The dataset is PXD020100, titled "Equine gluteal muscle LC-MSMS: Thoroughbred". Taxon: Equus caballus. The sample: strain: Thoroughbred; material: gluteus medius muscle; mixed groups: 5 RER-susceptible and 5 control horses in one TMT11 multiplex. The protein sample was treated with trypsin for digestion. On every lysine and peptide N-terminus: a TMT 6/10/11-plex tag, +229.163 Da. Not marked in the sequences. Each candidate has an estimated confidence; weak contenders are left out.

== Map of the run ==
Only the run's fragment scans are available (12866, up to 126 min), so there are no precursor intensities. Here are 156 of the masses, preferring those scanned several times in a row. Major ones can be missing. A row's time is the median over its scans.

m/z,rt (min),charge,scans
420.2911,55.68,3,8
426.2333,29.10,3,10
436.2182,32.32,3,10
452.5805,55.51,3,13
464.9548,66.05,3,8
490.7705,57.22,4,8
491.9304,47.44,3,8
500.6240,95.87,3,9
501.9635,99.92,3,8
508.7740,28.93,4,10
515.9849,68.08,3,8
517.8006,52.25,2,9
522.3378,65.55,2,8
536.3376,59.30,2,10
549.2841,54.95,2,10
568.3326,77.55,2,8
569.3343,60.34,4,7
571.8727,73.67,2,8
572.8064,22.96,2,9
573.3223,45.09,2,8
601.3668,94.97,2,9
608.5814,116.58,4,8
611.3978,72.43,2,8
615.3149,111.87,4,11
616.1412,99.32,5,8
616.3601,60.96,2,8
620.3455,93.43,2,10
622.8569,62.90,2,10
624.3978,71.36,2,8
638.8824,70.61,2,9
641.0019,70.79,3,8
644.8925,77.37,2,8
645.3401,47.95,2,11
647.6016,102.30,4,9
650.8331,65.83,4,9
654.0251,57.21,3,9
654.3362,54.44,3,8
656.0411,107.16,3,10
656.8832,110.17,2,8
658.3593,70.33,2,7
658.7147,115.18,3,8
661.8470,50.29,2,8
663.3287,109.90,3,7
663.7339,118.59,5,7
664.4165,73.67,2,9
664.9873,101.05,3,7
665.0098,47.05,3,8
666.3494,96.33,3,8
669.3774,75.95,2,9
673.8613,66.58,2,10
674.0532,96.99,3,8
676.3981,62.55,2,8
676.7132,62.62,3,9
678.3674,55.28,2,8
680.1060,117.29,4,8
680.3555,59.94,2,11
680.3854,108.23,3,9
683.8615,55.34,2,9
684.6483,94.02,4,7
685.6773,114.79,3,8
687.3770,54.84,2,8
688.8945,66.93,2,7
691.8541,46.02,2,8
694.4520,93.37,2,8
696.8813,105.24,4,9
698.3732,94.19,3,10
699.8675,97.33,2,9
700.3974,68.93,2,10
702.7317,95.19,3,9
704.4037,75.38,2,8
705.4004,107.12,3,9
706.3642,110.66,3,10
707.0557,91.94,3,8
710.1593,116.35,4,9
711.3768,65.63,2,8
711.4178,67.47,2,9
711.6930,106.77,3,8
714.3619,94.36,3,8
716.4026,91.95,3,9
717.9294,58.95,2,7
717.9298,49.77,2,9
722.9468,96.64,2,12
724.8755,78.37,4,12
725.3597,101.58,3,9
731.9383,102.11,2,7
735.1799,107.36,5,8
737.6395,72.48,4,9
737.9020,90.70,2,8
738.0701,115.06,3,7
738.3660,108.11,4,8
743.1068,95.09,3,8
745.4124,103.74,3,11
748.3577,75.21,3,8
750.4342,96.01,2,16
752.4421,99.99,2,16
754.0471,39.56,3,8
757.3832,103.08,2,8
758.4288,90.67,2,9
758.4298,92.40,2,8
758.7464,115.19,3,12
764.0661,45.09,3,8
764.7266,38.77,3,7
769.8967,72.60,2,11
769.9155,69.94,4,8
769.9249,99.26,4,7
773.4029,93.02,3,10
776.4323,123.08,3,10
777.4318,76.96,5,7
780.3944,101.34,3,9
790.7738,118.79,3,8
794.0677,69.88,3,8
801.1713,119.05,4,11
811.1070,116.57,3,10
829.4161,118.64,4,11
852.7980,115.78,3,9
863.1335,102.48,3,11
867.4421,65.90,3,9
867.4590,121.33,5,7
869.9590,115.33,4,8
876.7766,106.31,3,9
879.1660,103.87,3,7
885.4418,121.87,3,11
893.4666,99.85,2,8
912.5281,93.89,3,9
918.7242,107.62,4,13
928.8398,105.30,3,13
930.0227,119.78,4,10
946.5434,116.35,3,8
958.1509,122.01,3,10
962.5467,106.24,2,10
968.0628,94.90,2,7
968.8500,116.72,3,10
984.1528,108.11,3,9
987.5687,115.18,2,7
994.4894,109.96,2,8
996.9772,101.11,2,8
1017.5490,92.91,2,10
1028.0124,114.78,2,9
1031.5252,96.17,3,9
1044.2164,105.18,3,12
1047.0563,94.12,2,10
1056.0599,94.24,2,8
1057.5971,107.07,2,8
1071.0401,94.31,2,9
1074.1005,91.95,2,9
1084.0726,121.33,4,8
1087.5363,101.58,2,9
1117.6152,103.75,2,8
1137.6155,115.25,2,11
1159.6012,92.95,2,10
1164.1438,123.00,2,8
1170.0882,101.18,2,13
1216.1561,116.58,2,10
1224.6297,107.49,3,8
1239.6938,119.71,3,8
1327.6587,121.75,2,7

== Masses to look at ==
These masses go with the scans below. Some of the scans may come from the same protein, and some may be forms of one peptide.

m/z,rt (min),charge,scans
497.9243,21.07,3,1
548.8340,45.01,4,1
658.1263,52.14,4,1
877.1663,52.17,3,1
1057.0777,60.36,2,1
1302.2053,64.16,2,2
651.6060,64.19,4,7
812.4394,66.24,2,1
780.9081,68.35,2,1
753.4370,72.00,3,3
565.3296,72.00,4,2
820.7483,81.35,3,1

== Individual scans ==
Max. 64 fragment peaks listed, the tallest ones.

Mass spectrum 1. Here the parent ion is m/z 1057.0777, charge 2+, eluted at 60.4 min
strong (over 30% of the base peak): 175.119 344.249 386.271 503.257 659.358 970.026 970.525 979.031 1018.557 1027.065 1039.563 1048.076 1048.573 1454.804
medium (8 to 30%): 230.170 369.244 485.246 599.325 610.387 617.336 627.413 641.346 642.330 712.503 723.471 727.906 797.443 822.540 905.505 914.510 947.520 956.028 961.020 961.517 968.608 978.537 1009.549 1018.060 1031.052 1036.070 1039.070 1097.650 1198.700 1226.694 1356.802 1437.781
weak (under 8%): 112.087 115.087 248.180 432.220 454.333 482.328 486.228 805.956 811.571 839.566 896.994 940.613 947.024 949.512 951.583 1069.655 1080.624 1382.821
Assignment: RIQLVEEELDRAQER (confidence 99%)
Protein: Tropomyosin 2 (TPM2, A0A3Q2H546)
Assigned peaks: imm. R-NH3 112.087 | y1+ 175.119 | tag ion 230.170 | b1+ 386.271 | y3+ 432.220 | b2-NH3+ 482.328 | y4-H2O+ 485.246 | y4-NH3+ 486.228 | y4+ 503.257 | b3-NH3+ 610.387 | b3+ 627.413 | y5-H2O+ 641.346 | y5-NH3+ 642.330 | y5+ 659.358 | b4-NH3+ 723.471 | b10++ 727.906 | b11-NH3++ 797.443 | b11++ 805.956 | a5+ 811.571 | b5-NH3+ 822.540 | b5+ 839.566 | b13-NH3++ 896.994 | b13++ 905.505 | a6+ 940.613 | b6-NH3+ 951.583 | b14-H2O++ 961.020 | b14-NH3++ 961.517 | b6+ 968.608 | b14++ 970.026 | b14++ M+1 970.525 | prec-H2O++ 1048.076 | prec-NH3++ 1048.573 | a7+ 1069.655 | b7-NH3+ 1080.624 | b7+ 1097.650 | a8+ 1198.700 | b8+ 1226.694 | b10-NH3+ 1437.781 | b10+ 1454.804

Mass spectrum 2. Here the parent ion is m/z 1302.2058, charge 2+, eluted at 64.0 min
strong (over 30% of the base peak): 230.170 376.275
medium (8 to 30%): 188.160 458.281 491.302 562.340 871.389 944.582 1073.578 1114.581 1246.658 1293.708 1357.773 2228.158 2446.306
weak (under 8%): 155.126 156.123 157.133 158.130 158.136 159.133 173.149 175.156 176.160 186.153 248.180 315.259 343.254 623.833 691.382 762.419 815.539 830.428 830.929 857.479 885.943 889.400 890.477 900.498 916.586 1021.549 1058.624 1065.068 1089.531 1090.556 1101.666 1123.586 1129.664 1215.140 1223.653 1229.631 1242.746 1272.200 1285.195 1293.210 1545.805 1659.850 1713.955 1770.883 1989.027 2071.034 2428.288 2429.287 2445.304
Assignment: LDKENAIDRAEQAEADK (confidence 50%) / LDKENALDRAEQAEADK (confidence 50%)
The sequence fits with Ile and with Leu.
Protein: Tropomyosin 2 (TPM2, A0A3Q2H546)
Assigned peaks for the first candidate: tag ion 230.170 | a1+ 315.259 | b1+ 343.254 | y1+ 376.275 | b2+ 458.281 | y2+ 491.302 | y3+ 562.340 | y9++ 623.833 | y4+ 691.382 | y5+ 762.419 | b3+ 815.539 | y13++ 830.428 | y13++ M+1 830.929 | b11++ 857.479 | y14-H2O++ 885.943 | y6+ 890.477 | a4+ 916.586 | b4+ 944.582 | b14++ 1021.549 | b5+ 1058.624 | y15-NH3++ 1065.068 | y15++ 1073.578 | y8+ 1090.556 | a6+ 1101.666 | b16++ 1114.581 | b6+ 1129.664 | y9-NH3+ 1229.631 | b7+ 1242.746 | y9+ 1246.658 | prec-H2O++ 1293.210 | prec-NH3++ 1293.708 | b8+ 1357.773 | y12+ 1545.805 | y13+ 1659.850 | b11+ 1713.955 | y14-H2O+ 1770.883 | b16+ 2228.158

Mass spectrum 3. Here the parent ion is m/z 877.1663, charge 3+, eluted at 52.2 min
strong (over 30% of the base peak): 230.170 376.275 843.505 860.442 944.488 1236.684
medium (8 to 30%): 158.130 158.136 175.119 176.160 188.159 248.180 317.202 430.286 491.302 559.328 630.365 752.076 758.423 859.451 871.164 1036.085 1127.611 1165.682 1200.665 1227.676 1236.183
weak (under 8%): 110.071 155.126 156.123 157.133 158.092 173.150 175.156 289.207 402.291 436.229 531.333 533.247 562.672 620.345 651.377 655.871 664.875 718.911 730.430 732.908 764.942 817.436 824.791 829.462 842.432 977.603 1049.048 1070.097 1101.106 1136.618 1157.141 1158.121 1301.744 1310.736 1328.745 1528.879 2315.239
Assignment: SLEAQADKYSTKEDK (confidence 99%)
Protein: Tropomyosin 2 (TPM2, A0A3Q2H546)
Assigned peaks: tag ion 230.170 | a1+ 289.207 | b1+ 317.202 | y1+ 376.275 | a2+ 402.291 | b2+ 430.286 | y2+ 491.302 | a3+ 531.333 | b3+ 559.328 | y3+ 620.345 | b4+ 630.365 | b8++ 651.377 | y7-H2O++ 655.871 | y7++ 664.875 | a5+ 730.430 | b9++ 732.908 | b5+ 758.423 | b6+ 829.462 | y8++ 843.505 | prec-H2O+++ 871.164 | b7+ 944.488 | y4+ 977.603 | y12++ 1036.085 | b13++ 1070.097 | b14++ 1127.611 | y14++ 1157.141 | y6+ 1165.682 | b8+ 1301.744 | y7-H2O+ 1310.736 | y7+ 1328.745

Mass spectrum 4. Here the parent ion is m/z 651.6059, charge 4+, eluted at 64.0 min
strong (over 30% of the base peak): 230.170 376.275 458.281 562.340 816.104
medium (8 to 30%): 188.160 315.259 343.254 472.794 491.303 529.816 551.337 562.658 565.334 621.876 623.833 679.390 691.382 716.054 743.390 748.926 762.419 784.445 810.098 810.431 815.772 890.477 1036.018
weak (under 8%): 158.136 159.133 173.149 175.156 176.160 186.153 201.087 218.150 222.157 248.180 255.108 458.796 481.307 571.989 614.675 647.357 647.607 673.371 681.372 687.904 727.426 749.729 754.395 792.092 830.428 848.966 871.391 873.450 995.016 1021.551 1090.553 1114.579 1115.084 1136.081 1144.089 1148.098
Assignment: LDKENAIDRAEQAEADK (confidence 50%) / LDKENALDRAEQAEADK (confidence 50%)
The sequence fits with Ile and with Leu.
Protein: Tropomyosin 2 (TPM2, A0A3Q2H546)
Assigned peaks for the first candidate: int AE 201.087 | tag ion 230.170 | a1+ 315.259 | b1+ 343.254 | y1+ 376.275 | b2+ 458.281 | b4++ 472.794 | y2+ 491.303 | b5++ 529.816 | y3+ 562.340 | b6++ 565.334 | b11+++ 571.989 | b12+++ 614.675 | b7++ 621.876 | y9++ 623.833 | prec-NH3++++ 647.357 | prec-NH3++++ M+1 647.607 | y4-H2O+ 673.371 | b8++ 679.390 | b14+++ 681.372 | y4+ 691.382 | y15+++ 716.054 | b16+++ 743.390 | b9-NH3++ 748.926 | y16+++ 754.395 | y5+ 762.419 | b10-NH3++ 784.445 | y13++ 830.428 | b11-NH3++ 848.966 | y6-NH3+ 873.450 | y6+ 890.477 | b14++ 1021.551 | y8+ 1090.553 | b16++ 1114.579 | b16++ M+1 1115.084

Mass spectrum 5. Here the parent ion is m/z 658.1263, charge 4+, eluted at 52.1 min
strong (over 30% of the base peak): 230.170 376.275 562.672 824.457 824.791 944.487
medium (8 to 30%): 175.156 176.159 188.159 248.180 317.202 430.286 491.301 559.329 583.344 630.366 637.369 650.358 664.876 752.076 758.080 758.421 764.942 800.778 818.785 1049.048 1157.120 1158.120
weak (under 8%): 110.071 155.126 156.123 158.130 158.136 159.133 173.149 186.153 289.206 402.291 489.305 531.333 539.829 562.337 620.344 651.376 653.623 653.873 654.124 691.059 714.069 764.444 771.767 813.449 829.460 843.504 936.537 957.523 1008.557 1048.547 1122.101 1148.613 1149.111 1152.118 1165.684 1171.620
The same neutral mass as scan 3, in a different charge state and at about the same time. Shared peaks include scan 3's b7+, b8++, y1+, y2+, y3+, y6+, y7++ and y8++.
Assignment: SLEAQADKYSTKEDK (confidence 99%)
Protein: Tropomyosin 2 (TPM2, A0A3Q2H546)
Assigned peaks: tag ion 230.170 | a1+ 289.206 | b1+ 317.202 | y1+ 376.275 | a2+ 402.291 | b2+ 430.286 | y4++ 489.305 | y2+ 491.301 | a3+ 531.333 | y5++ 539.829 | b3+ 559.329 | y8+++ 562.672 | y6++ 583.344 | y3+ 620.344 | b4+ 630.366 | b8++ 651.376 | prec-H2O++++ 653.623 | prec-NH3++++ 653.873 | prec-NH3++++ M+1 654.124 | y7++ 664.876 | y12+++ 691.059 | b14+++ 752.076 | b5+ 758.421 | y14+++ 771.767 | b6+ 829.460 | y8++ 843.504 | y10++ 936.537 | b7+ 944.487 | y6+ 1165.684

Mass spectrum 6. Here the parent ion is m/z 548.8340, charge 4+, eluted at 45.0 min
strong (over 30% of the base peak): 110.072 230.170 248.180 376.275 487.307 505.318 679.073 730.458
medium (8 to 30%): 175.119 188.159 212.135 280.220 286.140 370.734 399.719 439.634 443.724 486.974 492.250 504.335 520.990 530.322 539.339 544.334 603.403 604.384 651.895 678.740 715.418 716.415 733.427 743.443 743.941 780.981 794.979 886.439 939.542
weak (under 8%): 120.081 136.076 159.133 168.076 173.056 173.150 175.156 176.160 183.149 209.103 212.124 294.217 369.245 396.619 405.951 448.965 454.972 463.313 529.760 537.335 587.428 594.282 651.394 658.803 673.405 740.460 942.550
Assignment: KLKGTEDEVEK (confidence 99%)
Protein: Tropomyosin 2 (TPM2, A0A3Q2H546)
Assigned peaks: tag ion 230.170 | b1++ 294.217 | y1+ 376.275 | b5+++ 405.951 | b6+++ 448.965 | b7+++ 487.307 | y2+ 505.318 | b8+++ 530.322 | prec-H2O++++ 544.334 | b1+ 587.428 | y3+ 604.384 | y4-H2O+ 715.418 | b7++ 730.458 | y4+ 733.427 | b8++ 794.979

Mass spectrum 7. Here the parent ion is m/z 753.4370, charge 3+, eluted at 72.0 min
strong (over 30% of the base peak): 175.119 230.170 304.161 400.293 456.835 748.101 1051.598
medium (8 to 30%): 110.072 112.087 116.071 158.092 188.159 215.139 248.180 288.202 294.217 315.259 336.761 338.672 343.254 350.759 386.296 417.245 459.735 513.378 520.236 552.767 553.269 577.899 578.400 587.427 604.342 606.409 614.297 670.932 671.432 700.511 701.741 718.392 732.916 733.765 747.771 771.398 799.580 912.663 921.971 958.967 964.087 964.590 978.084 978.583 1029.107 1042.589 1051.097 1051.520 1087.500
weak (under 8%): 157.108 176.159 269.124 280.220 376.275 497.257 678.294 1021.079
Assignment: KLVILEGELERSEER (confidence 99%)
Protein: Tropomyosin 2 (TPM2, A0A3Q2H546)
Assigned peaks: imm. R-NH3 112.087 | y1-H2O+ 157.108 | y1-NH3+ 158.092 | y1+ 175.119 | tag ion 230.170 | b1++ 294.217 | y2+ 304.161 | y5++ 338.672 | b2++ 350.759 | b3++ 400.293 | b4++ 456.835 | y7++ 459.735 | b5++ 513.378 | y4+ 520.236 | y9++ 552.767 | y9++ M+1 553.269 | b6++ 577.899 | b6++ M+1 578.400 | b1+ 587.427 | b7++ 606.409 | b8++ 670.932 | b8++ M+1 671.432 | b2+ 700.511 | prec-NH3+++ 747.771 | prec-NH3+++ M+1 748.101 | y13-NH3++ 771.398 | b3+ 799.580 | b4+ 912.663 | b13++ 978.084 | b13++ M+1 978.583 | y9-NH3+ 1087.500

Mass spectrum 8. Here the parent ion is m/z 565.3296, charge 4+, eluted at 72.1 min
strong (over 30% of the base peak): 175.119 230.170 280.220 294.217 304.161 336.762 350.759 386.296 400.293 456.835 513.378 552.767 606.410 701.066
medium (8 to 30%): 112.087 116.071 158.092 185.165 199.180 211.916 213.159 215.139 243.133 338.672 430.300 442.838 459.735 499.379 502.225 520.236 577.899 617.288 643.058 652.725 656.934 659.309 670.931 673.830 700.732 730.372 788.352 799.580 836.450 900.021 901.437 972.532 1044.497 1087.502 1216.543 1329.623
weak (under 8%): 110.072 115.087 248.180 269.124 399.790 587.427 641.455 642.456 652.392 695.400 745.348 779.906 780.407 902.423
Same neutral mass as scan 7, at another charge and at about the same time. Shared peaks include scan 7's b7++, b8++, y1+, y2+, y4+, y5++, y7++ and y9++.
Assignment: KLVILEGELERSEER (confidence 99%)
Protein: Tropomyosin 2 (TPM2, A0A3Q2H546)
Assigned peaks: imm. R-NH3 112.087 | y1-NH3+ 158.092 | y1+ 175.119 | int LV-CO 185.165 | int LV 213.159 | int LE-CO 215.139 | tag ion 230.170 | int LE 243.133 | b1++ 294.217 | y2+ 304.161 | y5++ 338.672 | b2++ 350.759 | b3++ 400.293 | b4++ 456.835 | y7++ 459.735 | y4-H2O+ 502.225 | b5++ 513.378 | y4+ 520.236 | y9++ 552.767 | b6++ 577.899 | b1+ 587.427 | b7++ 606.410 | y10++ 617.288 | b13+++ 652.392 | b13+++ M+1 652.725 | y5-NH3+ 659.309 | b8++ 670.931 | y11++ 673.830 | b14+++ 695.400 | y12++ 730.372 | y13++ 779.906 | y13++ M+1 780.407 | y6-NH3+ 788.352 | b3+ 799.580 | y14++ 836.450 | y7-NH3+ 901.437 | y9-NH3+ 1087.502 | y10-NH3+ 1216.543 | y11-NH3+ 1329.623

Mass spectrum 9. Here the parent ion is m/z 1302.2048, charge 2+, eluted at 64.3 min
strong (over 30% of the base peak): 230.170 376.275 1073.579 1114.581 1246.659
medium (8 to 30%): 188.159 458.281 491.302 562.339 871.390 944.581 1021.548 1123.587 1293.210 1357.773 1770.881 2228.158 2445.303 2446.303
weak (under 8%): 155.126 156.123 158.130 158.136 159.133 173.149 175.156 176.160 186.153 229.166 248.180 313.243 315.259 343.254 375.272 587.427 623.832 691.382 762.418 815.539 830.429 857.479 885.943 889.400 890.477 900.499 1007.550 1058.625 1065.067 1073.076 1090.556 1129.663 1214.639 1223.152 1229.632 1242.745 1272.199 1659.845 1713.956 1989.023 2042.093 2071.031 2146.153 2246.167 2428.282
Assignment: LDKENAIDRAEQAEADK (confidence 50%) / LDKENALDRAEQAEADK (confidence 50%)
The sequence fits with Ile and with Leu.
Protein: Tropomyosin 2 (TPM2, A0A3Q2H546)
Assigned peaks for the first candidate: tag ion 230.170 | a1+ 315.259 | b1+ 343.254 | y1+ 376.275 | b2+ 458.281 | y2+ 491.302 | y3+ 562.339 | y9++ 623.832 | y4+ 691.382 | y5+ 762.418 | b3+ 815.539 | y13++ 830.429 | b11++ 857.479 | y14-H2O++ 885.943 | y6+ 890.477 | b4+ 944.581 | b14++ 1021.548 | b5+ 1058.625 | y15-NH3++ 1065.067 | y15++ 1073.579 | y8+ 1090.556 | b16++ 1114.581 | b6+ 1129.663 | y9-NH3+ 1229.632 | b7+ 1242.745 | y9+ 1246.659 | prec-H2O++ 1293.210 | b8+ 1357.773 | y13+ 1659.845 | b11+ 1713.956 | y14-H2O+ 1770.881 | b14+ 2042.093 | y15+ 2146.153 | b16+ 2228.158

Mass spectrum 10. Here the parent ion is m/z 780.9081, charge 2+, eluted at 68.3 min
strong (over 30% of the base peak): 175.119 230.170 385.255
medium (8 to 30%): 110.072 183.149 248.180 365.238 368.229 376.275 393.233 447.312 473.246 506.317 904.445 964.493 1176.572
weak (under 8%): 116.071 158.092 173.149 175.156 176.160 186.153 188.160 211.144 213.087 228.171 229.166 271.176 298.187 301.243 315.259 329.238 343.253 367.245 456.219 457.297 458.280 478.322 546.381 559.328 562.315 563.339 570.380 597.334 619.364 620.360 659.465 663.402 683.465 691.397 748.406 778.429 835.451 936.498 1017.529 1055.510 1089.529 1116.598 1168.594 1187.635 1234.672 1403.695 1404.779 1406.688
Assignment: YLGGASGEPDPLR (confidence 99%)
Protein: NADH dehydrogenase [ubiquinone] 1 beta subcomplex subunit 7 (NDUFB7, F6QMH7)
Assigned peaks: y1-NH3+ 158.092 | y1+ 175.119 | int PL-CO 183.149 | int PL 211.144 | int PD 213.087 | tag ion 230.170 | y2-NH3+ 271.176 | a1+ 365.238 | y3-H2O+ 367.245 | y3-NH3+ 368.229 | y3+ 385.255 | b1+ 393.233 | a2+ 478.322 | b2+ 506.317 | b3+ 563.339 | y5+ 597.334 | b4+ 620.360 | a5+ 663.402 | b5+ 691.397 | b6+ 778.429 | b7+ 835.451 | a8+ 936.498 | b8+ 964.493 | y11+ 1055.510 | y12+ 1168.594 | b10+ 1176.572

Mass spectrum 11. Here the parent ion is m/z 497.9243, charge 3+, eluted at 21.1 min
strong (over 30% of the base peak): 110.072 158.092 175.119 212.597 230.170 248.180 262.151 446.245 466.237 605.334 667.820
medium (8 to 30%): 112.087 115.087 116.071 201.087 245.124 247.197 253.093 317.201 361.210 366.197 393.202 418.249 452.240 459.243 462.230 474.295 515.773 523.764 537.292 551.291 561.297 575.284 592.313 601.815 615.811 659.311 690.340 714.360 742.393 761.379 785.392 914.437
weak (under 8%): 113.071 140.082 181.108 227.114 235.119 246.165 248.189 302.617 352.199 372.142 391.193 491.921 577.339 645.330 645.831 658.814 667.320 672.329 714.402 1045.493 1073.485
Assignment: SEERAEVAESR (confidence 99%)
Protein: a variant or close relative of Tropomyosin 2 (TPM2, A0A3Q2H546)
Assigned peaks: imm. R-NH3 112.087 | y1-NH3+ 158.092 | y1+ 175.119 | int AE 201.087 | tag ion 230.170 | y2-NH3+ 245.124 | y2+ 262.151 | b1+ 317.201 | b4++ 366.197 | y3+ 391.193 | b5-NH3++ 393.202 | a2+ 418.249 | b2+ 446.245 | y8++ 459.243 | y4+ 462.230 | b6++ 466.237 | prec-H2O+++ 491.921 | b7++ 515.773 | y9++ 523.764 | b8++ 551.291 | y5+ 561.297 | b3+ 575.284 | b9++ 615.811 | y6-H2O+ 672.329 | y6+ 690.340 | b4-NH3+ 714.360 | y7+ 761.379 | b5-NH3+ 785.392 | b6-NH3+ 914.437

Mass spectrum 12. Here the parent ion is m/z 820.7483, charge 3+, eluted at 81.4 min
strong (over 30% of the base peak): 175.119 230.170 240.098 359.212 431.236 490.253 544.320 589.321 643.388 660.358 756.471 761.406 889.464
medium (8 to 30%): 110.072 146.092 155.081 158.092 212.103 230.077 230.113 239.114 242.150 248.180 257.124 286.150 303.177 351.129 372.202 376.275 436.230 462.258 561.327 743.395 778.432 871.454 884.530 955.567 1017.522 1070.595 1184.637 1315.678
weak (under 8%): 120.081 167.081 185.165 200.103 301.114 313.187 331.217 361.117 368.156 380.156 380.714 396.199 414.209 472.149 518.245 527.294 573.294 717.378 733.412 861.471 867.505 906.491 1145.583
Assignment: EMVATQQQMNDAQLVLQQR (confidence 99%)
Protein: NADH dehydrogenase [ubiquinone] 1 beta subcomplex subunit 7 (NDUFB7, F6QMH7)
Assigned peaks: y1-NH3+ 158.092 | y1+ 175.119 | int AQ 200.103 | int TQ-H2O 212.103 | int ND 230.077 | int TQ 230.113 | tag ion 230.170 | int QL 242.150 | int QQ 257.124 | y2-NH3+ 286.150 | int NDA 301.114 | y2+ 303.177 | int AQL 313.187 | a1+ 331.217 | b1+ 359.212 | int MND 361.117 | y3-NH3+ 414.209 | y3+ 431.236 | a2+ 462.258 | b2+ 490.253 | y4-NH3+ 527.294 | y4+ 544.320 | a3+ 561.327 | b3+ 589.321 | y5+ 643.388 | b4+ 660.358 | a5+ 733.412 | b5-H2O+ 743.395 | y6+ 756.471 | b5+ 761.406 | a6+ 861.471 | y7-NH3+ 867.505 | b6-H2O+ 871.454 | y7+ 884.530 | b6+ 889.464 | y8+ 955.567 | b7+ 1017.522 | y9+ 1070.595 | b8+ 1145.583 | y10+ 1184.637 | y11+ 1315.678

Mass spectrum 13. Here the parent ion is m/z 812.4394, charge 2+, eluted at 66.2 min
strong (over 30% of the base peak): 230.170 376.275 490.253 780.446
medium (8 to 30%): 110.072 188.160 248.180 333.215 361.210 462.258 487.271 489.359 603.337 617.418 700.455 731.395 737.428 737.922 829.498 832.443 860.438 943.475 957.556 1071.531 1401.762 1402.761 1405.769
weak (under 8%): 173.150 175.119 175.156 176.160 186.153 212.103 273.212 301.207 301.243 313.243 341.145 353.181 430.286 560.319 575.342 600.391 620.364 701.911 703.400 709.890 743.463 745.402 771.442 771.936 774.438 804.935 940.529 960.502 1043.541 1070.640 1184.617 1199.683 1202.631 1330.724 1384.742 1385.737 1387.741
Assignment: MELQEM(ox)QLK (confidence 65%) / MEIQEM(ox)QLK (confidence 35%)
The sequence fits with Ile and with Leu.
Protein: Tropomyosin 2 (TPM2, A0A3Q2H546)
Assigned peaks for the first candidate: tag ion 230.170 | a1+ 333.215 | b1+ 361.210 | y1+ 376.275 | a2+ 462.258 | y2+ 489.359 | b2+ 490.253 | a3+ 575.342 | y3-NH3+ 600.391 | b3+ 603.337 | y3+ 617.418 | y4-CH4SO+ 700.455 | a4+ 703.400 | b4+ 731.395 | prec-CH4SO++ 780.446 | y5-CH4SO+ 829.498 | a5+ 832.443 | b5+ 860.438 | b6-CH4SO+ 943.475 | y6-CH4SO+ 957.556 | y7-CH4SO+ 1070.640 | b7-CH4SO+ 1071.531 | b8-CH4SO+ 1184.617 | y8-CH4SO+ 1199.683

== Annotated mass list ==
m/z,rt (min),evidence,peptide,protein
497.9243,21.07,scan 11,SEERAEVAESR,a variant or close relative of TPM2
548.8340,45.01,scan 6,KLKGTEDEVEK,TPM2
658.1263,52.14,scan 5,SLEAQADKYSTKEDK,TPM2
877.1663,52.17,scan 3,SLEAQADKYSTKEDK,TPM2
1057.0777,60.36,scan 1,RIQLVEEELDRAQER,TPM2
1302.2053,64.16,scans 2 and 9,LDKENAIDRAEQAEADK (I or L uncertain),TPM2
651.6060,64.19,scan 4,LDKENAIDRAEQAEADK (I or L uncertain),TPM2
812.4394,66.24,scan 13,MELQEM(ox)QLK (I or L uncertain),TPM2
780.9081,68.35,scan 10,YLGGASGEPDPLR,NDUFB7
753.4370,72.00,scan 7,KLVILEGELERSEER,TPM2
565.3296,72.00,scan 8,KLVILEGELERSEER,TPM2
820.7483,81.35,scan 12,EMVATQQQMNDAQLVLQQR,NDUFB7

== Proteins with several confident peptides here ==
- Scans 1, 2, 3, 4, 5, 6, 7, 8, 9, 11 and 13: 7 peptides of Tropomyosin 2 (TPM2, A0A3Q2H546) or of its close relatives.
- Scans 10 and 12: 2 peptides of NADH dehydrogenase [ubiquinone] 1 beta subcomplex subunit 7 (NDUFB7, F6QMH7). These scans cover residues 9-21 and 38-56 of its 137 residues.